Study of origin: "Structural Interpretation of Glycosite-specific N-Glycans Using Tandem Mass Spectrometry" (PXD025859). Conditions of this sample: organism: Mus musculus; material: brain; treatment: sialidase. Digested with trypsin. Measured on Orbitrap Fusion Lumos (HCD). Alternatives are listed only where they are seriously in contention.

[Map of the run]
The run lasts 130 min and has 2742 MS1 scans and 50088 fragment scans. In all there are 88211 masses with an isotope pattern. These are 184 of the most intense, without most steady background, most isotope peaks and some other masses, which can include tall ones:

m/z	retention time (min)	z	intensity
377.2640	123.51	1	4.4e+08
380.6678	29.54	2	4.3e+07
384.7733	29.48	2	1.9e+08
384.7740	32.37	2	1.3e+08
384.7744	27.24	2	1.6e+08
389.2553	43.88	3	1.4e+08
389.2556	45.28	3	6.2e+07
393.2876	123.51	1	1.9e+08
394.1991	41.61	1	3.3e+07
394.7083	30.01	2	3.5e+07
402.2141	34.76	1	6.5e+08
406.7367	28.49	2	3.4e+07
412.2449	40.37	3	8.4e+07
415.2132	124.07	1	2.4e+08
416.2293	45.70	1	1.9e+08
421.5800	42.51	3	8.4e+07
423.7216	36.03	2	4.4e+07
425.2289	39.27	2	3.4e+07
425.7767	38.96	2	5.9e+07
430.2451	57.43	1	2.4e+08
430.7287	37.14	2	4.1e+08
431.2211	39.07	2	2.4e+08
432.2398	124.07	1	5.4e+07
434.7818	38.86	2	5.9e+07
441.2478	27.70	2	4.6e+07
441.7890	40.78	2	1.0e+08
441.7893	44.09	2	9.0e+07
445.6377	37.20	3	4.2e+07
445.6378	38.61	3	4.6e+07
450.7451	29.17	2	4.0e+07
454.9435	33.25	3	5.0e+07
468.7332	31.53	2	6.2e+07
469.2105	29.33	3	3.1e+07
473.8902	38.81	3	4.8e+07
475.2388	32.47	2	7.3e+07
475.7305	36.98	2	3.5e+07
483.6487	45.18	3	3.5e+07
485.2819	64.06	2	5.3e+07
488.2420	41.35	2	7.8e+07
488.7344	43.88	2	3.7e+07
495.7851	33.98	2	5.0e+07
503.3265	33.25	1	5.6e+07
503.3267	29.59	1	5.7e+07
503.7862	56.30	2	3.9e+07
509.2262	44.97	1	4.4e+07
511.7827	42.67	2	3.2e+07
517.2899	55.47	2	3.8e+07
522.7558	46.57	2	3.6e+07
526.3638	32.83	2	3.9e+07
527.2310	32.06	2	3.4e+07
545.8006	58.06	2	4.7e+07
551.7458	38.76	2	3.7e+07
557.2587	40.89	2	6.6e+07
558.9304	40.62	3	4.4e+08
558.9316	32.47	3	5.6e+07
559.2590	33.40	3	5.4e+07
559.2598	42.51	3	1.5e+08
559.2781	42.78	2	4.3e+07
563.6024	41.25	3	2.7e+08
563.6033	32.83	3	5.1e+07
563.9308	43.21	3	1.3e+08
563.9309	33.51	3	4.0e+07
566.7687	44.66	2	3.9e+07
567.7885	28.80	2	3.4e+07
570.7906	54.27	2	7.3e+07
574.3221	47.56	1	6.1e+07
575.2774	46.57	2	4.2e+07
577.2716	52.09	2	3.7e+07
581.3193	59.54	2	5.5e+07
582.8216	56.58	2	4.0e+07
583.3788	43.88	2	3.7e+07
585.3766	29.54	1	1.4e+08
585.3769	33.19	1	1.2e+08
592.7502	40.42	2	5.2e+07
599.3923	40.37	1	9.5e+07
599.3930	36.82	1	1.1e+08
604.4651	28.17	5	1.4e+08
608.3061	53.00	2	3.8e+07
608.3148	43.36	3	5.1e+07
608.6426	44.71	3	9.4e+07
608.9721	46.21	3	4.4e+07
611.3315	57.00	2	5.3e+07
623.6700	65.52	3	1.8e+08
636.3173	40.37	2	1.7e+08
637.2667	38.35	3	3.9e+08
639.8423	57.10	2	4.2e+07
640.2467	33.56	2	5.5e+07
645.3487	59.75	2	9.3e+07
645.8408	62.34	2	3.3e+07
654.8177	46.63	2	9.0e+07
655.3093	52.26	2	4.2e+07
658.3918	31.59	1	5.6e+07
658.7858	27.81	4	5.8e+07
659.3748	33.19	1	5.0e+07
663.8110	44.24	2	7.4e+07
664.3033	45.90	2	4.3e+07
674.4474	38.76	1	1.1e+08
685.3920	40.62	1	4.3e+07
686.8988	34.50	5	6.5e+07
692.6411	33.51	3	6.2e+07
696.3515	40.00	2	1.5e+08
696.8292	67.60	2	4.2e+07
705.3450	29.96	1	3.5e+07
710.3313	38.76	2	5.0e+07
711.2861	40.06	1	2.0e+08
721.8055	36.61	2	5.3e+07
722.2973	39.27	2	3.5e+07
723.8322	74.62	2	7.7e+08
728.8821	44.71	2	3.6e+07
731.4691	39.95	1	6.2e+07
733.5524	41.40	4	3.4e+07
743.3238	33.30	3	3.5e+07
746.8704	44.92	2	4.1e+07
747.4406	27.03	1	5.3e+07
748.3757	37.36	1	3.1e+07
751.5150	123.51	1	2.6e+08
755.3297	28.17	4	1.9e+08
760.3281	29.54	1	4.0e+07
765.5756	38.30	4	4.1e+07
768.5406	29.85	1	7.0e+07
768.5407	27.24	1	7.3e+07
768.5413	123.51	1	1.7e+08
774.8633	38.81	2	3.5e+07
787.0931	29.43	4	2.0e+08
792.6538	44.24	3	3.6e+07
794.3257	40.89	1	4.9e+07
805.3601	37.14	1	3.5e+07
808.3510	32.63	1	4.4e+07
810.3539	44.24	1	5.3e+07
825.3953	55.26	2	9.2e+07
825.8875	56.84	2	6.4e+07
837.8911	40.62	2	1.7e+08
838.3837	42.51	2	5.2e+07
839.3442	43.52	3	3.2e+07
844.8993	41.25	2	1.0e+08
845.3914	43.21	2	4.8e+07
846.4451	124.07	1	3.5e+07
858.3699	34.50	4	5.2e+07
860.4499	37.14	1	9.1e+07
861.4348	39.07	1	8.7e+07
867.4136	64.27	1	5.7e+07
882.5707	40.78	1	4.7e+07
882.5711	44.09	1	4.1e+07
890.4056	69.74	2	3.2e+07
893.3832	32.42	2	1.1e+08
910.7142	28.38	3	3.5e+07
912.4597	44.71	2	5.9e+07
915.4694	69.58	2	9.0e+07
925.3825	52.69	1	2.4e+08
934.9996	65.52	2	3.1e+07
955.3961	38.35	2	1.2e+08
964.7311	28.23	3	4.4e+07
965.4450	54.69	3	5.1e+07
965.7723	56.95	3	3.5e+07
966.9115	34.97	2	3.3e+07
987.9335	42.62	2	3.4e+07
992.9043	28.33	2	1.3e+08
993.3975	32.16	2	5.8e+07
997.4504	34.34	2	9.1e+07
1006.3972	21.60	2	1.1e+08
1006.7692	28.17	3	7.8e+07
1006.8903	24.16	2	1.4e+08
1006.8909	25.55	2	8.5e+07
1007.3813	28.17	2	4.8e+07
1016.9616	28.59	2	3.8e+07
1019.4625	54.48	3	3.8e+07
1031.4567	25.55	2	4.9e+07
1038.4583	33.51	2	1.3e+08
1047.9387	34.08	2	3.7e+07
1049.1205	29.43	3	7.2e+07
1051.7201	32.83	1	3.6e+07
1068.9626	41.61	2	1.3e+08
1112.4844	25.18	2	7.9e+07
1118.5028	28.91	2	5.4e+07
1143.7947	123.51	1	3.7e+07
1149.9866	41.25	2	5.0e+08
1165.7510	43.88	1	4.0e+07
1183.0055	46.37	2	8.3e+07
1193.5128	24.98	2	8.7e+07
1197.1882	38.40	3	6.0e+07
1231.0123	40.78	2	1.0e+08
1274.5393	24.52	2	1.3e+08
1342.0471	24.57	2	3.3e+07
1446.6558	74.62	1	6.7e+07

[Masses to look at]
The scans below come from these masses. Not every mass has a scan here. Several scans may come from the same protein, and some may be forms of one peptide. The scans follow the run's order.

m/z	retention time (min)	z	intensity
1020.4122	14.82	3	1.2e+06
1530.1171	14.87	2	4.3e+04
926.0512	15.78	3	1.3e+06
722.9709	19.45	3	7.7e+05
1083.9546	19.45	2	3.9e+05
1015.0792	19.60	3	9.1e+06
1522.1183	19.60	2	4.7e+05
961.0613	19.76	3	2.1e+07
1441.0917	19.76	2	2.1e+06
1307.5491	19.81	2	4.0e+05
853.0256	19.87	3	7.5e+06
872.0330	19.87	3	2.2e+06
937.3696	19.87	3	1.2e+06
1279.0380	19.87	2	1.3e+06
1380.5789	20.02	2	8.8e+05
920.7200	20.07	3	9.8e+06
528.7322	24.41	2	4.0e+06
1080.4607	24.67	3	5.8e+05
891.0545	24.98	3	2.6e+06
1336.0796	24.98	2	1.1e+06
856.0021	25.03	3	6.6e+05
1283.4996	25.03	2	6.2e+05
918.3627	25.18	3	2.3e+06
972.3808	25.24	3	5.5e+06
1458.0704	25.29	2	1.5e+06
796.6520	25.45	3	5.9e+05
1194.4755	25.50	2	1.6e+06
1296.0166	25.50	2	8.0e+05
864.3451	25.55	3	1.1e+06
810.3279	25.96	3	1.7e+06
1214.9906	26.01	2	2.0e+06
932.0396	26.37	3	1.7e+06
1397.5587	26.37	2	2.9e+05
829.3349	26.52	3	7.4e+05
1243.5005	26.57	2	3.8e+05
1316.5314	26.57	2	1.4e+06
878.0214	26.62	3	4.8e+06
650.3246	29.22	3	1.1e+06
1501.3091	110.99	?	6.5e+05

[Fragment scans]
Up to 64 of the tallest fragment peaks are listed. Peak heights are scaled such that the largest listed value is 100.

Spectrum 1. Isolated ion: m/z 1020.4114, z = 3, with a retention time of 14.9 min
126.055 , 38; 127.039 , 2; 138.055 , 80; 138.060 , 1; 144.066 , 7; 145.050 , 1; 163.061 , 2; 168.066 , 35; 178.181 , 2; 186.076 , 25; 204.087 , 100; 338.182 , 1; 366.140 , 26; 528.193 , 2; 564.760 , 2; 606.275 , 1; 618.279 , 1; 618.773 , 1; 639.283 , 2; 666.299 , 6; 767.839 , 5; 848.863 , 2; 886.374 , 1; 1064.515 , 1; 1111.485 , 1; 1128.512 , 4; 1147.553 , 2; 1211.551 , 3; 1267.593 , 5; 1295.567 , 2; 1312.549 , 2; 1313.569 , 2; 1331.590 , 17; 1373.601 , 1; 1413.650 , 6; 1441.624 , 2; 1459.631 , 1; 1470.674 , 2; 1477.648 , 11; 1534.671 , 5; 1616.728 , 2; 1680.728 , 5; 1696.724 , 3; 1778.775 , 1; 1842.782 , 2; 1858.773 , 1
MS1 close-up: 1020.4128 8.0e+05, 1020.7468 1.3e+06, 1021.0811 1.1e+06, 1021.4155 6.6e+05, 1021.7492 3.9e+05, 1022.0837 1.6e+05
Peaks accounted for:
ox HexNAc fragment: 138.055
ox HexNAc fragment: 144.066
ox HexNAc-2H2O: 168.066
ox HexNAc-H2O: 186.076
ox HexNAc: 204.087
y2: 338.182
ox HexHexNAc: 366.140
ox Hex2HexNAc: 528.193
Y0^2+: 564.760
Y1^2+: 666.299
Y2^2+: 767.839
Y3^2+: 848.863
y7: 886.374
Y0: 1128.512
Y1: 1331.590
Y1+Fuc: 1477.648
Y2: 1534.671
Y2+Fuc: 1680.728
Y3: 1696.724
Y4: 1858.773
What it could be:
1) KN(+1930.69)ASNM(+15.99)EYR | probable
Source protein: Neuroplastin (Nptn, P97300)

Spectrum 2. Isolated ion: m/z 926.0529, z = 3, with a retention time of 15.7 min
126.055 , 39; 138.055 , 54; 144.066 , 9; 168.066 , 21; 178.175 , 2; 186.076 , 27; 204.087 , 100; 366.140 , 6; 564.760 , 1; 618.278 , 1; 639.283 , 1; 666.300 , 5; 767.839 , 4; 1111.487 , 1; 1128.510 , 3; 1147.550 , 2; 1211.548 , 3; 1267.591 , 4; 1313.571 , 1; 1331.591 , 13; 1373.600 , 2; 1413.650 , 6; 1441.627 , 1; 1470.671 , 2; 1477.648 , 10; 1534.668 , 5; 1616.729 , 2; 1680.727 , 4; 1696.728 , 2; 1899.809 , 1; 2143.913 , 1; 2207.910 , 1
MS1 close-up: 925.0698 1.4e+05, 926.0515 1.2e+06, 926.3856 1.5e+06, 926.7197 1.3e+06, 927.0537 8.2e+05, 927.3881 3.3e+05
Peaks accounted for: no assignments
What it could be: unidentified

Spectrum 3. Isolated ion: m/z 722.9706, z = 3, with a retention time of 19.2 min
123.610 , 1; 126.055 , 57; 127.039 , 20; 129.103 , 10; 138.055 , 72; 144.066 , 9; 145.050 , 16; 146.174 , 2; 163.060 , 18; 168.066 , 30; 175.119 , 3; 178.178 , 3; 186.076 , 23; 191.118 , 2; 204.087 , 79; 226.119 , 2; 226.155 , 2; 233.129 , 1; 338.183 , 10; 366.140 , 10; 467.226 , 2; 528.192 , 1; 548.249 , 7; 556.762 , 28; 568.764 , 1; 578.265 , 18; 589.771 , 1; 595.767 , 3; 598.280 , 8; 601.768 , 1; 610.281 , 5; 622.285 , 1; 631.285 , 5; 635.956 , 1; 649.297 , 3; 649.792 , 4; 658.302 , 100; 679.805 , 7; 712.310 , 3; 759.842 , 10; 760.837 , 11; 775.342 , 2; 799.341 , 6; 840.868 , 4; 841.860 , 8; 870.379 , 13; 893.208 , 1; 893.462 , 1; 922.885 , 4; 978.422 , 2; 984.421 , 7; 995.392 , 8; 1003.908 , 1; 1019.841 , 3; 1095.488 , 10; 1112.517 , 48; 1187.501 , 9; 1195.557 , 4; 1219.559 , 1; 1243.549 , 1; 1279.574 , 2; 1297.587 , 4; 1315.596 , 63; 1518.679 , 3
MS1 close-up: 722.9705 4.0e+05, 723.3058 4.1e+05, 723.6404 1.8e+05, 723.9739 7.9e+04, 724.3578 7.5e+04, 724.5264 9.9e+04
Peaks accounted for:
ox HexNAc fragment: 138.055
ox HexNAc fragment: 144.066
ox HexNAc-2H2O: 168.066
y1: 175.119
ox HexNAc-H2O: 186.076
ox HexNAc: 204.087
b2-NH3: 226.119
y2: 338.183
ox HexHexNAc: 366.140
y3: 467.226
ox Hex2HexNAc: 528.192
Y0^2+: 556.762
Y1^2+: 658.302
y5: 712.310
Y2^2+: 759.842
b7: 775.342
y6: 799.341
Y3^2+: 840.868
y7: 870.379
y8: 984.421
Y0: 1112.517
Y1: 1315.596
Y2: 1518.679
What it could be:
1) KN(+1054.37)ASNMEYR | probable
Source protein: Neuroplastin (Nptn, P97300)

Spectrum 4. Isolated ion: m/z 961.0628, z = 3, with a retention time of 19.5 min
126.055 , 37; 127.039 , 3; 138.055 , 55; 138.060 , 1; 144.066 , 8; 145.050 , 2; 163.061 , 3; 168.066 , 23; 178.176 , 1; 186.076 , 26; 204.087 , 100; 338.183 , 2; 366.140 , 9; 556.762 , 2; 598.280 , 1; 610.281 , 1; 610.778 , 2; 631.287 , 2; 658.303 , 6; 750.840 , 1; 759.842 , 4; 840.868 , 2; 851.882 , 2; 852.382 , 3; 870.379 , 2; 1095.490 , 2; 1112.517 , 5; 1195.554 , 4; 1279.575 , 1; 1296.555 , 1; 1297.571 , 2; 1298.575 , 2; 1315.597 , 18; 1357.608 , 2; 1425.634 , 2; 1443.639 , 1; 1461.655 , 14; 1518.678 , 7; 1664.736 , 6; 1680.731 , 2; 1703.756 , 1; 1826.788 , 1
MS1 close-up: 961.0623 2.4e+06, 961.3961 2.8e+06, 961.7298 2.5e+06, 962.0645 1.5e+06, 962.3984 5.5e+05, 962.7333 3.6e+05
Peaks accounted for:
ox HexNAc fragment: 138.055
ox HexNAc fragment: 144.066
ox HexNAc-2H2O: 168.066
ox HexNAc-H2O: 186.076
ox HexNAc: 204.087
y2: 338.183
ox HexHexNAc: 366.140
Y0^2+: 556.762
Y1^2+: 658.303
Y2^2+: 759.842
Y3^2+: 840.868
y7-H2O: 852.382
y7: 870.379
Y0: 1112.517
Y1: 1315.597
Y1+Fuc: 1461.655
Y2: 1518.678
Y2+Fuc: 1664.736
Y3: 1680.731
What it could be:
1) KN(+1768.64)ASNMEYR | probable
Source protein: Neuroplastin (Nptn, P97300)

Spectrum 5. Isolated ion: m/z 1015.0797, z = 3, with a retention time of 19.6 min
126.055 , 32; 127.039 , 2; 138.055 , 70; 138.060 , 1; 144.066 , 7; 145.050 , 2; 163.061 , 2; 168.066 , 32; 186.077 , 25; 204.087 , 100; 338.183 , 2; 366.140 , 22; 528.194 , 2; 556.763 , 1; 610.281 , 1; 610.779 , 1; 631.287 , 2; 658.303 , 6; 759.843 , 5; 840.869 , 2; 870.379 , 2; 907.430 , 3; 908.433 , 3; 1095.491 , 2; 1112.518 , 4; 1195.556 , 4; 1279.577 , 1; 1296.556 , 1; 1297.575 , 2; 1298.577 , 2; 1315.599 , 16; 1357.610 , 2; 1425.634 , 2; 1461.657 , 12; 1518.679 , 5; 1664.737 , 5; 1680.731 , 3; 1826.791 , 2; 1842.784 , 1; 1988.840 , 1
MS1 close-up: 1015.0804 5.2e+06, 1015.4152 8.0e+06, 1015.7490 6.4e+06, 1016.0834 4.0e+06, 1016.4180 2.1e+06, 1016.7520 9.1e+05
Peaks accounted for:
ox HexNAc fragment: 138.055
ox HexNAc fragment: 144.066
ox HexNAc-2H2O: 168.066
ox HexNAc-H2O: 186.077
ox HexNAc: 204.087
y2: 338.183
ox HexHexNAc: 366.140
ox Hex2HexNAc: 528.194
Y0^2+: 556.763
Y1^2+: 658.303
Y2^2+: 759.843
Y3^2+: 840.869
y7: 870.379
Y0: 1112.518
Y1: 1315.599
Y1+Fuc: 1461.657
Y2: 1518.679
Y2+Fuc: 1664.737
Y3: 1680.731
Y4: 1842.784
What it could be:
1) KN(+1930.69)ASNMEYR | probable
Source protein: Neuroplastin (Nptn, P97300)

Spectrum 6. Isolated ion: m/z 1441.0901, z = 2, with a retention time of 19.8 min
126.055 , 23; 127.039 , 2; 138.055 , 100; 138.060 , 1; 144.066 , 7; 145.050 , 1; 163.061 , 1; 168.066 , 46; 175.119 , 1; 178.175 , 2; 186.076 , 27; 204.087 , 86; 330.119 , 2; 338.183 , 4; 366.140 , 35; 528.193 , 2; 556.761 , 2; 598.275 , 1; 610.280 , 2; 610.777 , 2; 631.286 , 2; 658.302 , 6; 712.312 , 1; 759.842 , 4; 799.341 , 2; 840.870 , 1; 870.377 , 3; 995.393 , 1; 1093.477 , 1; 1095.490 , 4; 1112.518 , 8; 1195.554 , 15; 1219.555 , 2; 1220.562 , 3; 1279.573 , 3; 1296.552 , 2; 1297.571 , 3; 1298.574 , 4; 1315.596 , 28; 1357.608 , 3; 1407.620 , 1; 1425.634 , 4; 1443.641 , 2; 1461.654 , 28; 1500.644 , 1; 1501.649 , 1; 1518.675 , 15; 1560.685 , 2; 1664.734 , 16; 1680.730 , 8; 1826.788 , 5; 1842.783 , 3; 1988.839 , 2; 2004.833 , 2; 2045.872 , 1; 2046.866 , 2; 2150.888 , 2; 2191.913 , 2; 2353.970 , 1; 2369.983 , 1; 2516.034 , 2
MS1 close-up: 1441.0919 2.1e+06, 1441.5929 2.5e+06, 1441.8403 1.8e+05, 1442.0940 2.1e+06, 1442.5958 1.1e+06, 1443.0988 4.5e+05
Peaks accounted for:
ox HexNAc fragment: 138.055
ox HexNAc fragment: 144.066
ox HexNAc-2H2O: 168.066
y1: 175.119
ox HexNAc-H2O: 186.076
ox HexNAc: 204.087
y2: 338.183
ox HexHexNAc: 366.140
ox Hex2HexNAc: 528.193
Y0^2+: 556.761
Y1^2+: 658.302
y5: 712.312
Y2^2+: 759.842
y6: 799.341
Y3^2+: 840.870
y7: 870.377
Y0: 1112.518
Y1: 1315.596
Y1+Fuc: 1461.654
Y2: 1518.675
Y2+Fuc: 1664.734
Y3: 1680.730
Y4: 1842.783
Y5: 2004.833
What it could be:
1) KN(+1768.64)ASNMEYR | probable
Source protein: Neuroplastin (Nptn, P97300)

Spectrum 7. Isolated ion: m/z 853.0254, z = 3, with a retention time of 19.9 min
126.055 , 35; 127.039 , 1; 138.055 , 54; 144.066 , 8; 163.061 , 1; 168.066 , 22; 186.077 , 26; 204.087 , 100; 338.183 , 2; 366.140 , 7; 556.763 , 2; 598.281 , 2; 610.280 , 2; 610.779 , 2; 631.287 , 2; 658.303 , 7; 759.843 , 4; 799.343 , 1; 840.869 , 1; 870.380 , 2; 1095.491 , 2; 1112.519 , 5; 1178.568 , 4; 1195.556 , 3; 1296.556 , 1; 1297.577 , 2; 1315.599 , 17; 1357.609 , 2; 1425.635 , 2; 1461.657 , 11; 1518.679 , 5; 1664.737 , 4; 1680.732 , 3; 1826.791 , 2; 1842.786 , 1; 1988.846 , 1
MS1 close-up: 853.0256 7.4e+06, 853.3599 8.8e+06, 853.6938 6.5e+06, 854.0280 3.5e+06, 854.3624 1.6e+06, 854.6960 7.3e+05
Peaks accounted for:
ox HexNAc fragment: 138.055
ox HexNAc fragment: 144.066
ox HexNAc-2H2O: 168.066
ox HexNAc-H2O: 186.077
ox HexNAc: 204.087
y2: 338.183
ox HexHexNAc: 366.140
Y0^2+: 556.763
Y1^2+: 658.303
Y2^2+: 759.843
y6: 799.343
Y3^2+: 840.869
y7: 870.380
Y0: 1112.519
Y1: 1315.599
Y1+Fuc: 1461.657
Y2: 1518.679
Y2+Fuc: 1664.737
Y3: 1680.732
Y4: 1842.786
What it could be:
1) KN(+1444.53)ASNMEYR | probable
Source protein: Neuroplastin (Nptn, P97300)

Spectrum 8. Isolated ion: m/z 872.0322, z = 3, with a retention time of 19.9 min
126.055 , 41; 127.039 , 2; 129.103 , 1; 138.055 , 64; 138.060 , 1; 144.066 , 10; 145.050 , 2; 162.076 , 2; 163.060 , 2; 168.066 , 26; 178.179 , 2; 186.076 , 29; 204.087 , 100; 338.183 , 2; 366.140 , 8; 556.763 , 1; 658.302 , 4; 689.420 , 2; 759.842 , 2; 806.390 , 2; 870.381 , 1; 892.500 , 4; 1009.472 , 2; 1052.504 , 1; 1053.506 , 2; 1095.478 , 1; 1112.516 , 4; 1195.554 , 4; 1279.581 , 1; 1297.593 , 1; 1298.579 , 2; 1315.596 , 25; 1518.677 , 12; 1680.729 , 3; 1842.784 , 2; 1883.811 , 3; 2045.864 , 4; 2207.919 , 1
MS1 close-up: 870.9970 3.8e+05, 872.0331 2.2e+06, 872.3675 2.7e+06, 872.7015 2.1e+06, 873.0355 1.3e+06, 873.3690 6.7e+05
Peaks accounted for:
ox HexNAc fragment: 138.055
ox HexNAc fragment: 144.066
ox HexNAc-2H2O: 168.066
ox HexNAc-H2O: 186.076
ox HexNAc: 204.087
y2: 338.183
ox HexHexNAc: 366.140
Y0^2+: 556.763
Y1^2+: 658.302
Y2^2+: 759.842
y7: 870.381
Y0: 1112.516
Y1: 1315.596
Y2: 1518.677
Y3: 1680.729
Y4: 1842.784
What it could be:
1) KN(+1501.56)ASNMEYR | probable
Source protein: Neuroplastin (Nptn, P97300)

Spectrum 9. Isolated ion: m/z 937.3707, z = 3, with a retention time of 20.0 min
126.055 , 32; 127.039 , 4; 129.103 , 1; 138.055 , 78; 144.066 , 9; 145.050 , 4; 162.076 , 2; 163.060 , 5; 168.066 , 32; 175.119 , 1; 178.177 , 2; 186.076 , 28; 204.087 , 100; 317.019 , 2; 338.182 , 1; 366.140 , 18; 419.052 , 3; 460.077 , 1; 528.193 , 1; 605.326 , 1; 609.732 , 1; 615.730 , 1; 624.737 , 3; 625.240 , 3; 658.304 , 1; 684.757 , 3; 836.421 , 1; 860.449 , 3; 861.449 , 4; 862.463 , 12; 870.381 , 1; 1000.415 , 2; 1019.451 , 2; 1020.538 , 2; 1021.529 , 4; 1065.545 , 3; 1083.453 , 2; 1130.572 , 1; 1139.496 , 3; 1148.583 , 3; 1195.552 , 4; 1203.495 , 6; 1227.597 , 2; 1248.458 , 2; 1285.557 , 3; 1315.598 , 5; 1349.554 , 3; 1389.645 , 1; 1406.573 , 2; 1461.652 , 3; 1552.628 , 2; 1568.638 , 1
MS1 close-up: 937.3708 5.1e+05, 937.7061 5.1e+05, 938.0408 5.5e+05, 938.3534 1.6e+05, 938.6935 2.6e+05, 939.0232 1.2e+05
Peaks accounted for: no assignments
What it could be: not identified

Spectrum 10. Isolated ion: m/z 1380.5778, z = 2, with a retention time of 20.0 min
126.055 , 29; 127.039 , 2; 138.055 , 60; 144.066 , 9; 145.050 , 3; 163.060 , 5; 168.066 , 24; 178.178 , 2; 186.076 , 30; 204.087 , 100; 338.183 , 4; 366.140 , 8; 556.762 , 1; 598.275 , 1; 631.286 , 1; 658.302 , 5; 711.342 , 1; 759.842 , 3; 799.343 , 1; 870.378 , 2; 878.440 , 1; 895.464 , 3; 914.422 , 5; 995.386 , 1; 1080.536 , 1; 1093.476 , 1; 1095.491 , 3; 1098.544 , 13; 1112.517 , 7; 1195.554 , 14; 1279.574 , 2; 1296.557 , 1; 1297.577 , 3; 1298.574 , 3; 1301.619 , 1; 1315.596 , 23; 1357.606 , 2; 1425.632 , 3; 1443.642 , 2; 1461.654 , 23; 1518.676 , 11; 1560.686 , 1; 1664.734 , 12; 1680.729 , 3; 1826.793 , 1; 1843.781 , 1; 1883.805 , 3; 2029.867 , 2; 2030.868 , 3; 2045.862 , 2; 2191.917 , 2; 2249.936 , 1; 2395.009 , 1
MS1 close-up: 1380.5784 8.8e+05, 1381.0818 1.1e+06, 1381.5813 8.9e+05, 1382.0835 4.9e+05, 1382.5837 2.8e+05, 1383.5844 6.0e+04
Peaks accounted for:
ox HexNAc fragment: 138.055
ox HexNAc fragment: 144.066
ox HexNAc-2H2O: 168.066
ox HexNAc-H2O: 186.076
ox HexNAc: 204.087
y2: 338.183
ox HexHexNAc: 366.140
Y0^2+: 556.762
y4: 598.275
Y1^2+: 658.302
Y2^2+: 759.842
y6: 799.343
y7: 870.378
Y0: 1112.517
Y1: 1315.596
Y1+Fuc: 1461.654
Y2: 1518.676
Y2+Fuc: 1664.734
Y3: 1680.729
What it could be:
1) KNASNMEYR with an N-glycan of about 1648 Da, composition not settled | probable
Source protein: Neuroplastin (Nptn, P97300)

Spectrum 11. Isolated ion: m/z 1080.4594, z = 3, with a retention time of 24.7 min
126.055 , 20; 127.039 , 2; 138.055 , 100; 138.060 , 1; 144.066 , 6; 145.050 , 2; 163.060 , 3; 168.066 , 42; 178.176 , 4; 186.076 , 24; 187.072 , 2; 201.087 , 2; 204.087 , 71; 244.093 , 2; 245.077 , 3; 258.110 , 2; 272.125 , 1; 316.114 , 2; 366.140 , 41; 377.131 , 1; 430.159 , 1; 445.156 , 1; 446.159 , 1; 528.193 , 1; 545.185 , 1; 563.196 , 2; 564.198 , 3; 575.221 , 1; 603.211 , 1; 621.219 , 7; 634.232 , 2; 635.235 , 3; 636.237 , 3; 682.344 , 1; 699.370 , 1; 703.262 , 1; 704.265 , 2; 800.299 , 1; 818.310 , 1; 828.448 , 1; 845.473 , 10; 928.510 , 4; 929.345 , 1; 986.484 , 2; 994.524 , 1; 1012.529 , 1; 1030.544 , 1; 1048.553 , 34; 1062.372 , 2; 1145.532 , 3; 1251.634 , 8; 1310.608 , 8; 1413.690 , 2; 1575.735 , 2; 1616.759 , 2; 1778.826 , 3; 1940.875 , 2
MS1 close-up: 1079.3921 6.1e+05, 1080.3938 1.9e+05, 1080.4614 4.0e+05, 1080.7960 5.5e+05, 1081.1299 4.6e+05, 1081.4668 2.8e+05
Peaks accounted for: no assignments
What it could be: no reliable match

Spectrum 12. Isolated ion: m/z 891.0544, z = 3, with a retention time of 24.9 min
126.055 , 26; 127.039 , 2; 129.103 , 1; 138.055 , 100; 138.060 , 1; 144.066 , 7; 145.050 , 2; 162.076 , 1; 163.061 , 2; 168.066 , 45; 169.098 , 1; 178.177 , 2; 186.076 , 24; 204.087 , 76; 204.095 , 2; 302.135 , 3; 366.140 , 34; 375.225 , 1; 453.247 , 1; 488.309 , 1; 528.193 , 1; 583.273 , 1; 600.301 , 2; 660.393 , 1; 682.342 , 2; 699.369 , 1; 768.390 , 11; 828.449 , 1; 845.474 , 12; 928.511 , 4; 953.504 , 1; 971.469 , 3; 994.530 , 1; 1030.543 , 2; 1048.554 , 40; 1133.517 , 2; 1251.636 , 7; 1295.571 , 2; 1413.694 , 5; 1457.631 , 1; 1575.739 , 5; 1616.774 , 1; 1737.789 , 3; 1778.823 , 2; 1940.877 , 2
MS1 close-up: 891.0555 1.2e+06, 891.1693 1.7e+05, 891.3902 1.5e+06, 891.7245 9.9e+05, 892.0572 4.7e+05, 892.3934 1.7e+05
Peaks accounted for:
y1-H2O: 129.103
ox HexNAc fragment: 138.055
ox HexNAc fragment: 144.066
ox HexNAc-2H2O: 168.066
ox HexNAc-H2O: 186.076
ox HexNAc: 204.087
ox HexHexNAc: 366.140
y3: 375.225
b5-H2O: 453.247
y4: 488.309
ox Hex2HexNAc: 528.193
b6-NH3: 583.273
b6: 600.301
y6: 660.393
b7-NH3: 682.342
b7: 699.369
Y0: 845.474
Y1: 1048.554
Y2: 1251.636
Y3: 1413.694
Y4: 1575.739
Y5: 1737.789
What it could be:
1) AN(+1825.66)ATIEVK | probable
Source protein: Neuroplastin (Nptn, P97300)

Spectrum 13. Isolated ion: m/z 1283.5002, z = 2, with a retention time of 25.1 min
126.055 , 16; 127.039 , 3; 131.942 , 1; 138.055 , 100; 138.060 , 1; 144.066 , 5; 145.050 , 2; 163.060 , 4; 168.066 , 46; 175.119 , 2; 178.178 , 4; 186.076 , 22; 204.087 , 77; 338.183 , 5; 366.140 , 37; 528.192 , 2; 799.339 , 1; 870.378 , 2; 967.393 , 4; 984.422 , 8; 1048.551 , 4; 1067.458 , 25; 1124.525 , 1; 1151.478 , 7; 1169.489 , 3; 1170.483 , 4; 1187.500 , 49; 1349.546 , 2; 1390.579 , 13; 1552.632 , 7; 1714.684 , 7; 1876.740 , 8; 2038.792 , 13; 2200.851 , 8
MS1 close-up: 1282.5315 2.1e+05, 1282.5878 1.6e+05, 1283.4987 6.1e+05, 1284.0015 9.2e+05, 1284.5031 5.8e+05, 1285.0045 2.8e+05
Peaks accounted for:
ox HexNAc fragment: 138.055
ox HexNAc fragment: 144.066
ox HexNAc-2H2O: 168.066
y1: 175.119
ox HexNAc-H2O: 186.076
ox HexNAc: 204.087
y2: 338.183
ox HexHexNAc: 366.140
ox Hex2HexNAc: 528.192
y6: 799.339
y7: 870.378
Y0: 984.422
Y1: 1187.500
Y2: 1390.579
Y3: 1552.632
Y4: 1714.684
Y5: 1876.740
What it could be:
1) N(+1581.56)ASNMEYR | probable
Source protein: Neuroplastin (Nptn, P97300)

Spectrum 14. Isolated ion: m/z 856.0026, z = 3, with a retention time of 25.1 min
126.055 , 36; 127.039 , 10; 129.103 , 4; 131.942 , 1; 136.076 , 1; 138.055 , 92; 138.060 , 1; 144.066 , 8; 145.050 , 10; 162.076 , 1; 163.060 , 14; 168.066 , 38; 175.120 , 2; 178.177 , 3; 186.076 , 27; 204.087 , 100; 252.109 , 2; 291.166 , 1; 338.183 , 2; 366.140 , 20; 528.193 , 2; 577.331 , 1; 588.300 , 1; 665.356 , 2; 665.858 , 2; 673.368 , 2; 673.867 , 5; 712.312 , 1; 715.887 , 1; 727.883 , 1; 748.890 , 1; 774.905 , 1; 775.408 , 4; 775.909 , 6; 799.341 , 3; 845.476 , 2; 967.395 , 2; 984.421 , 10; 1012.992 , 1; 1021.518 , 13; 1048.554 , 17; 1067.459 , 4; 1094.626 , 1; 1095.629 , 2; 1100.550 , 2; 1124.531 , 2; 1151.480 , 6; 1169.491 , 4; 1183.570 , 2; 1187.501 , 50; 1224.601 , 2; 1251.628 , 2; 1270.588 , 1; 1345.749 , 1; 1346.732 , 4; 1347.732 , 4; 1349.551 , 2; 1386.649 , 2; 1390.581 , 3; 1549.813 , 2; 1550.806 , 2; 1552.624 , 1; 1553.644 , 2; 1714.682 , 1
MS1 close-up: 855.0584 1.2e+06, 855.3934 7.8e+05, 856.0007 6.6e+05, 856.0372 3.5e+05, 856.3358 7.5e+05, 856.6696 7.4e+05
Peaks accounted for:
imm Y: 136.076
ox HexNAc fragment: 138.055
ox HexNAc fragment: 144.066
ox HexNAc-2H2O: 168.066
y1: 175.120
ox HexNAc-H2O: 186.076
ox HexNAc: 204.087
y2: 338.183
ox HexHexNAc: 366.140
ox Hex2HexNAc: 528.193
y5: 712.312
y6: 799.341
Y0: 984.421
Y1: 1187.501
Y2: 1390.581
Y3: 1552.624
Y4: 1714.682
What it could be:
1) N(+1581.56)ASNMEYR | probable
Source protein: Neuroplastin (Nptn, P97300)

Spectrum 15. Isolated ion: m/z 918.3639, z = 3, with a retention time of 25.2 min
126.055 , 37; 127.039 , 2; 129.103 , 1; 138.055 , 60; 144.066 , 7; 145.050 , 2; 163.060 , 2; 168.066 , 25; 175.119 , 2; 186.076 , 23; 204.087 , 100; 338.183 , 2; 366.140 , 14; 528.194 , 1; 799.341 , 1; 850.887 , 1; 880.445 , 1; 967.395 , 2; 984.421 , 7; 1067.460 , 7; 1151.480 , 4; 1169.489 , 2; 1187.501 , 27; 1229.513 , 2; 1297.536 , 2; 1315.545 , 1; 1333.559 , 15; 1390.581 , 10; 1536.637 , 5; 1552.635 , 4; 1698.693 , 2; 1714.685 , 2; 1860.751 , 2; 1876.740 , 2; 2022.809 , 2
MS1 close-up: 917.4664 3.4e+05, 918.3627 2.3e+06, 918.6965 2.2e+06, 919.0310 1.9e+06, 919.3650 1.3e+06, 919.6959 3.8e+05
Peaks accounted for:
ox HexNAc fragment: 138.055
ox HexNAc fragment: 144.066
ox HexNAc-2H2O: 168.066
y1: 175.119
ox HexNAc-H2O: 186.076
ox HexNAc: 204.087
y2: 338.183
ox HexHexNAc: 366.140
ox Hex2HexNAc: 528.194
y6: 799.341
Y0: 984.421
Y1: 1187.501
Y1+Fuc: 1333.559
Y2: 1390.581
Y2+Fuc: 1536.637
Y3: 1552.635
Y4: 1714.685
Y5: 1876.740
What it could be:
1) N(+1768.64)ASNMEYR | probable
Source protein: Neuroplastin (Nptn, P97300)

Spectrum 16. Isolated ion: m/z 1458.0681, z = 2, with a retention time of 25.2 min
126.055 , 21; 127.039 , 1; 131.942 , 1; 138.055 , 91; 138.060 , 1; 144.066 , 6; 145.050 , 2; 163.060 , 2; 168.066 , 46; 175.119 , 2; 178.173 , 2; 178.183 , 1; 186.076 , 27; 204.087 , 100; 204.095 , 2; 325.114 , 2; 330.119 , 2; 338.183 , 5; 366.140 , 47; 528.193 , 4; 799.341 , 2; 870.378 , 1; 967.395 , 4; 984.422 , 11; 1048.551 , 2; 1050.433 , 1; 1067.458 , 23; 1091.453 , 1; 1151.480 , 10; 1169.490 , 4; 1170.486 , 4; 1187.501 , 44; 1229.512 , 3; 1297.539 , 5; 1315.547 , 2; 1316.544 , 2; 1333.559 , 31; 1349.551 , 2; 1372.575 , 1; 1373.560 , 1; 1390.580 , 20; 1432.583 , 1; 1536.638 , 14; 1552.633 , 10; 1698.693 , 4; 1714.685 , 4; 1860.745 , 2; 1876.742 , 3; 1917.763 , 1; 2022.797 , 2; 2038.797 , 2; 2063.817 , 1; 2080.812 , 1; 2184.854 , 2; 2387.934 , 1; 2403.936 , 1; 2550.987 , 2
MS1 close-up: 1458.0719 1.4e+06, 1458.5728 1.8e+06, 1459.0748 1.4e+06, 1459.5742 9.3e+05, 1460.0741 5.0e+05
Peaks accounted for:
ox HexNAc fragment: 138.055
ox HexNAc fragment: 144.066
ox HexNAc-2H2O: 168.066
y1: 175.119
ox HexNAc-H2O: 186.076
ox HexNAc: 204.087
y2: 338.183
ox HexHexNAc: 366.140
ox Hex2HexNAc: 528.193
y6: 799.341
y7: 870.378
Y0: 984.422
Y1: 1187.501
Y1+Fuc: 1333.559
Y2: 1390.580
Y2+Fuc: 1536.638
Y3: 1552.633
Y4: 1714.685
Y5: 1876.742
What it could be:
1) N(+1930.69)ASNMEYR | probable
Source protein: Neuroplastin (Nptn, P97300)

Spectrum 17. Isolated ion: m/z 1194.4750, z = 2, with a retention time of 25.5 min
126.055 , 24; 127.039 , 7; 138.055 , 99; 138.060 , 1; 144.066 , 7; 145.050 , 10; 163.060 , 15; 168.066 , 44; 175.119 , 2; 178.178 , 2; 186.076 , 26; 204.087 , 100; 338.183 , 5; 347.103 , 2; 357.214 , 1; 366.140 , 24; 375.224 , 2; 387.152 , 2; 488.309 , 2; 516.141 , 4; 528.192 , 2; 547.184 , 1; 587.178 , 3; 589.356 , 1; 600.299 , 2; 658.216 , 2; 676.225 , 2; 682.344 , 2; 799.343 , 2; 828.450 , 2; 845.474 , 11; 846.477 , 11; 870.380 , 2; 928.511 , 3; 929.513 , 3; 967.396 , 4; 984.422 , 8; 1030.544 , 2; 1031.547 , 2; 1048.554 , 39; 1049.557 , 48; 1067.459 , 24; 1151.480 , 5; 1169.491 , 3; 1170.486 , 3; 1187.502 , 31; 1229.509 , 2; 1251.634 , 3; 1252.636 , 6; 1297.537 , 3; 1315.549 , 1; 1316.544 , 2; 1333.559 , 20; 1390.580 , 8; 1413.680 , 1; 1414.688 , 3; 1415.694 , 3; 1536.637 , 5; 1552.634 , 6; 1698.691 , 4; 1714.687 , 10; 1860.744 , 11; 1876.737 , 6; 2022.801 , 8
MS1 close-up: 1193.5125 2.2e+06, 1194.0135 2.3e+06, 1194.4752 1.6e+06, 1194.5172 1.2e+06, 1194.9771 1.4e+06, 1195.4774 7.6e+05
Peaks accounted for:
ox HexNAc fragment: 138.055
ox HexNAc fragment: 144.066
ox HexNAc-2H2O: 168.066
y1: 175.119
ox HexNAc-H2O: 186.076
ox HexNAc: 204.087
y2: 338.183
ox HexHexNAc: 366.140
ox Hex2HexNAc: 528.192
y6: 799.343
y7: 870.380
Y0: 984.422
Y1: 1187.502
Y1+Fuc: 1333.559
Y2: 1390.580
Y2+Fuc: 1536.637
Y3: 1552.634
Y4: 1714.687
Y5: 1876.737
What it could be:
1) N(+1403.51)ASNMEYR | probable
Source protein: Neuroplastin (Nptn, P97300)

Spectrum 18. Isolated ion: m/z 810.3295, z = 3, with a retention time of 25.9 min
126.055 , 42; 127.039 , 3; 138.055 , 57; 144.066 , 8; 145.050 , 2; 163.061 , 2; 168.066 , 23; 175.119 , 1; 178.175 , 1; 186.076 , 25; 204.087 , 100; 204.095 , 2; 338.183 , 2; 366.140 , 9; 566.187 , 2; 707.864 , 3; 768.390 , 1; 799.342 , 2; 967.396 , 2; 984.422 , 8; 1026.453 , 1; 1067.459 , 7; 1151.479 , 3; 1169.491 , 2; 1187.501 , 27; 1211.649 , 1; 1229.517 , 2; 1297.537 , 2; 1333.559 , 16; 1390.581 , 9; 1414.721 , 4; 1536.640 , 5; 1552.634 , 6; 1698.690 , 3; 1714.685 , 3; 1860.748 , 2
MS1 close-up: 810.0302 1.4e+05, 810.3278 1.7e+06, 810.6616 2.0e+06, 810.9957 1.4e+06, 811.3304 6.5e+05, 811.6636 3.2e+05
Peaks accounted for:
ox HexNAc fragment: 138.055
ox HexNAc fragment: 144.066
ox HexNAc-2H2O: 168.066
y1: 175.119
ox HexNAc-H2O: 186.076
ox HexNAc: 204.087
y2: 338.183
ox HexHexNAc: 366.140
y6: 799.342
Y0: 984.422
Y1: 1187.501
Y1+Fuc: 1333.559
Y2: 1390.581
Y2+Fuc: 1536.640
Y3: 1552.634
Y4: 1714.685
What it could be:
1) NASNMEYR plus an N-glycan near 1445 Da; its composition is open | probable
Source protein: Neuroplastin (Nptn, P97300)

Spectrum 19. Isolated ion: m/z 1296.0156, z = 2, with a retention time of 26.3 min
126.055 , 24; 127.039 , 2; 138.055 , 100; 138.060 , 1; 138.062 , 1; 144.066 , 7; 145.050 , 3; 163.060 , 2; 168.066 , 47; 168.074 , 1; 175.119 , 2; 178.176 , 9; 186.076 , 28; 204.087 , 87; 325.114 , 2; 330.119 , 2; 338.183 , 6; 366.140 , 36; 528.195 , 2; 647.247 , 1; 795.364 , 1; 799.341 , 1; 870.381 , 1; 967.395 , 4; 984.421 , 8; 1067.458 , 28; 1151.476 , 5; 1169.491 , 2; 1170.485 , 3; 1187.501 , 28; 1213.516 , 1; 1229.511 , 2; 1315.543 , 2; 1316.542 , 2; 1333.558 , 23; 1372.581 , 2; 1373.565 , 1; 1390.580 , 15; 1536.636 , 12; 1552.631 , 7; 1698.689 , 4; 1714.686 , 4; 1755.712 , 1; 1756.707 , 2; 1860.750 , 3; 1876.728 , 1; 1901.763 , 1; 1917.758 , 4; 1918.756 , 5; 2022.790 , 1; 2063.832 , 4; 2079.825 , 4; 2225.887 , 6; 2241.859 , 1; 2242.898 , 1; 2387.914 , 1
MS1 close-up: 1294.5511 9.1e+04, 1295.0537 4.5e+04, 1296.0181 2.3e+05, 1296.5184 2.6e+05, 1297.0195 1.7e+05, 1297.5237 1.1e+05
Peaks accounted for:
ox HexNAc fragment: 138.055
ox HexNAc fragment: 144.066
ox HexNAc-2H2O: 168.066
y1: 175.119
ox HexNAc-H2O: 186.076
ox HexNAc: 204.087
y2: 338.183
ox HexHexNAc: 366.140
ox Hex2HexNAc: 528.195
b6: 647.247
y6: 799.341
y7: 870.381
Y0: 984.421
Y1: 1187.501
Y1+Fuc: 1333.558
Y2: 1390.580
Y2+Fuc: 1536.636
Y3: 1552.631
Y4: 1714.686
Y5: 1876.728
What it could be:
1) N(+1606.59)ASNMEYR | probable
Source protein: Neuroplastin (Nptn, P97300)

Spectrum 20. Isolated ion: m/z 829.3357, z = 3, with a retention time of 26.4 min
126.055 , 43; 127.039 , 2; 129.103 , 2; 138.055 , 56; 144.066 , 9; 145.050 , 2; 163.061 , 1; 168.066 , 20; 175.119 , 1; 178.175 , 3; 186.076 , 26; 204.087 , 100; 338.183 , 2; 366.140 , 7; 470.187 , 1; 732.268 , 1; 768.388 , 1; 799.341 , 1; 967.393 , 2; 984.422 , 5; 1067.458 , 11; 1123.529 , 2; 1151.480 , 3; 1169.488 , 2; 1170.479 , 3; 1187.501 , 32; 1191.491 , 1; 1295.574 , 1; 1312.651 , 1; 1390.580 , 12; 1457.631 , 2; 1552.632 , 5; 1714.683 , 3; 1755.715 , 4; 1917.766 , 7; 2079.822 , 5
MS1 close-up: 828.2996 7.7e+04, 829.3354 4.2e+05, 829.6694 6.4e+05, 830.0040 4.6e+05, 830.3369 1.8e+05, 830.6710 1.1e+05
Peaks accounted for:
ox HexNAc fragment: 138.055
ox HexNAc fragment: 144.066
ox HexNAc-2H2O: 168.066
y1: 175.119
ox HexNAc-H2O: 186.076
ox HexNAc: 204.087
y2: 338.183
ox HexHexNAc: 366.140
y6: 799.341
Y0: 984.422
Y1: 1187.501
Y2: 1390.580
Y3: 1552.632
Y4: 1714.683
What it could be:
1) N(+1501.56)ASNMEYR | probable
Source protein: Neuroplastin (Nptn, P97300)

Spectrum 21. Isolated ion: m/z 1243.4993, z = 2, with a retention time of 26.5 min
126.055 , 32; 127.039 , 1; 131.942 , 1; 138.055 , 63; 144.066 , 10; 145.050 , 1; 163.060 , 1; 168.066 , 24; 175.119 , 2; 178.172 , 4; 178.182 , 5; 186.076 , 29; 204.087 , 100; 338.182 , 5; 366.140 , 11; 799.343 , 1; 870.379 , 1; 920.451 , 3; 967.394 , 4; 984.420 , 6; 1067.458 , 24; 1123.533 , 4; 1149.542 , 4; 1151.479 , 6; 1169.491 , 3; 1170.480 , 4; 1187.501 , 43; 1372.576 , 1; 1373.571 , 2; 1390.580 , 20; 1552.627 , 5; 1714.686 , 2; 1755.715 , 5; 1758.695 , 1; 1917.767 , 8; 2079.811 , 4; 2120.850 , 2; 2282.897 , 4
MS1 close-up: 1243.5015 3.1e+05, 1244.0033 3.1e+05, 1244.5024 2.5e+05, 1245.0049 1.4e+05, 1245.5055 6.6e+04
Peaks accounted for:
ox HexNAc fragment: 138.055
ox HexNAc fragment: 144.066
ox HexNAc-2H2O: 168.066
y1: 175.119
ox HexNAc-H2O: 186.076
ox HexNAc: 204.087
y2: 338.182
ox HexHexNAc: 366.140
y6: 799.343
y7: 870.379
Y0: 984.420
Y1: 1187.501
Y2: 1390.580
Y3: 1552.627
Y4: 1714.686
What it could be:
1) N(+1501.56)ASNMEYR | probable
Source protein: Neuroplastin (Nptn, P97300)

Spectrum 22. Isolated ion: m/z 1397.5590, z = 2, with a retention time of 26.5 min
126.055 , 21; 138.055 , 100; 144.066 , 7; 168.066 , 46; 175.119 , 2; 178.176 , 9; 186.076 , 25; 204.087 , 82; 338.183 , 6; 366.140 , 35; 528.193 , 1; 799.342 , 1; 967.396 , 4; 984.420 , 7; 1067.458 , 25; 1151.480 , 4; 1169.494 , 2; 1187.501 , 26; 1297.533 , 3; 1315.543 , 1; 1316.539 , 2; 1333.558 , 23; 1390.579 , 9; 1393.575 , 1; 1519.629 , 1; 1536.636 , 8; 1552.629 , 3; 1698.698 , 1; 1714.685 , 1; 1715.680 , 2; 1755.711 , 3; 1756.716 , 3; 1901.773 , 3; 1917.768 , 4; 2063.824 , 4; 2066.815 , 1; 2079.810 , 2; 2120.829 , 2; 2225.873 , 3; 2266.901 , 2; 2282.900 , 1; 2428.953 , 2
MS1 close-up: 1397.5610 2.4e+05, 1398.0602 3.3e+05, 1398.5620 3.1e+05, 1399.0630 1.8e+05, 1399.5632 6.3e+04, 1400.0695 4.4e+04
Peaks accounted for:
ox HexNAc fragment: 138.055
ox HexNAc fragment: 144.066
ox HexNAc-2H2O: 168.066
y1: 175.119
ox HexNAc-H2O: 186.076
ox HexNAc: 204.087
y2: 338.183
ox HexHexNAc: 366.140
ox Hex2HexNAc: 528.193
y6: 799.342
Y0: 984.420
Y1: 1187.501
Y1+Fuc: 1333.558
Y2: 1390.579
Y2+Fuc: 1536.636
Y3: 1552.629
Y4: 1714.685
Y4 isotope: 1715.680
What it could be:
1) NASNMEYR, glycosylated (about 1810 Da of glycan, composition uncertain) | probable
Source protein: Neuroplastin (Nptn, P97300)

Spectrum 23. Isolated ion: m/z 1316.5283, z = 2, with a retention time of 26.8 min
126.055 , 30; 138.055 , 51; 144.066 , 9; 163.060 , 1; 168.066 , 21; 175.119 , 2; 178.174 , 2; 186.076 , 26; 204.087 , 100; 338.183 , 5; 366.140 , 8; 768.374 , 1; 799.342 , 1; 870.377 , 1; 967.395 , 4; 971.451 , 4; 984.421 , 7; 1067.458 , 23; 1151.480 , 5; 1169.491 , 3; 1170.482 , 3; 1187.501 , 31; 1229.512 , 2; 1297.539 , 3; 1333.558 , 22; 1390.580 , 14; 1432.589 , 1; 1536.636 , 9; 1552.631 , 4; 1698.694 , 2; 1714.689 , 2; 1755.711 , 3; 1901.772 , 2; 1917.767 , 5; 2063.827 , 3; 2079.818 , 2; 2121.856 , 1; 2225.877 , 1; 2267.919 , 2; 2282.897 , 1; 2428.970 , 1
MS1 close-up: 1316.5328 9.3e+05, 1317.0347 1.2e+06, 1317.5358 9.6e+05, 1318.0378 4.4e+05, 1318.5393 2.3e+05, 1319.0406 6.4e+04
Peaks accounted for:
ox HexNAc fragment: 138.055
ox HexNAc fragment: 144.066
ox HexNAc-2H2O: 168.066
y1: 175.119
ox HexNAc-H2O: 186.076
ox HexNAc: 204.087
y2: 338.183
ox HexHexNAc: 366.140
y6: 799.342
y7: 870.377
Y0: 984.421
Y1: 1187.501
Y1+Fuc: 1333.558
Y2: 1390.580
Y2+Fuc: 1536.636
Y3: 1552.631
Y4: 1714.689
What it could be:
1) N(+1647.61)ASNMEYR | probable
Source protein: Neuroplastin (Nptn, P97300)

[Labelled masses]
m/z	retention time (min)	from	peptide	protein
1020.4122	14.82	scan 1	KN(+1930.69)ASNM(+15.99)EYR	Nptn
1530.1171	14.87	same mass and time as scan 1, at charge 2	KN(+1930.69)ASNM(+15.99)EYR	Nptn
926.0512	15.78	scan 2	no label	-
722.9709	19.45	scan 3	KN(+1054.37)ASNMEYR	Nptn
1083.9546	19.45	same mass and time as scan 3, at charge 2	KN(+1054.37)ASNMEYR	Nptn
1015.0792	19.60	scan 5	KN(+1930.69)ASNMEYR	Nptn
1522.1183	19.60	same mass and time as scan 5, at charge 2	KN(+1930.69)ASNMEYR	Nptn
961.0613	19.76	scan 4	KN(+1768.64)ASNMEYR	Nptn
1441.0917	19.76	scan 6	KN(+1768.64)ASNMEYR	Nptn
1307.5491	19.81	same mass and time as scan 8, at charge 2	KN(+1501.56)ASNMEYR	Nptn
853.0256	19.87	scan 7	KN(+1444.53)ASNMEYR	Nptn
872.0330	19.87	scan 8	KN(+1501.56)ASNMEYR	Nptn
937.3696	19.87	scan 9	no label	-
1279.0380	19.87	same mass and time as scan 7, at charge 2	KN(+1444.53)ASNMEYR	Nptn
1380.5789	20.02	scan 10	KNASNMEYR, glycosylated (about 1648 Da of glycan, composition uncertain)	Nptn
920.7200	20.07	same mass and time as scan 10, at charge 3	KNASNMEYR with an N-glycan of about 1648 Da, composition not settled	Nptn
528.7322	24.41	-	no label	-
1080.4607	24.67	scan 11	no label	-
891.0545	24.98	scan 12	AN(+1825.66)ATIEVK	Nptn
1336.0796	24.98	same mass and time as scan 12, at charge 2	AN(+1825.66)ATIEVK	Nptn
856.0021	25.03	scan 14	N(+1581.56)ASNMEYR	Nptn
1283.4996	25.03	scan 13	N(+1581.56)ASNMEYR	Nptn
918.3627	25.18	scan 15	N(+1768.64)ASNMEYR	Nptn
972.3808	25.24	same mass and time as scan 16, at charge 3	N(+1930.69)ASNMEYR	Nptn
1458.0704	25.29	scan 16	N(+1930.69)ASNMEYR	Nptn
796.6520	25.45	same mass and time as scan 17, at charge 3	N(+1403.51)ASNMEYR	Nptn
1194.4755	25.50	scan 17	N(+1403.51)ASNMEYR	Nptn
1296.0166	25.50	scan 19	N(+1606.59)ASNMEYR	Nptn
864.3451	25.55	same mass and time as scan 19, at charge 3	N(+1606.59)ASNMEYR	Nptn
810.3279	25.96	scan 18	NASNMEYR plus an N-glycan near 1445 Da; its composition is open	Nptn
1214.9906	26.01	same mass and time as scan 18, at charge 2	NASNMEYR plus an N-glycan near 1445 Da; its composition is open	Nptn
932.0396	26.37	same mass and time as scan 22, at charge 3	NASNMEYR carrying about 1810 Da of N-glycan of unsettled composition	Nptn
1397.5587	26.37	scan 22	NASNMEYR plus an N-glycan near 1810 Da; its composition is open	Nptn
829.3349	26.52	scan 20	N(+1501.56)ASNMEYR	Nptn
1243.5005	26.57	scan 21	N(+1501.56)ASNMEYR	Nptn
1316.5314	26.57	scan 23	N(+1647.61)ASNMEYR	Nptn
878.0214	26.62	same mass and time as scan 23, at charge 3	N(+1647.61)ASNMEYR	Nptn
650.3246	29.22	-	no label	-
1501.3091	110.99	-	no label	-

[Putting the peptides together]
- Scans 1, 3, 4, 5, 6, 7, 8, 10, 12, 13, 14, 15, 16, 17, 18, 19, 20, 21, 22 and 23: 3 peptides of Neuroplastin (Nptn, P97300). These scans cover residues 195-203 and 227-234 of its 397 residues.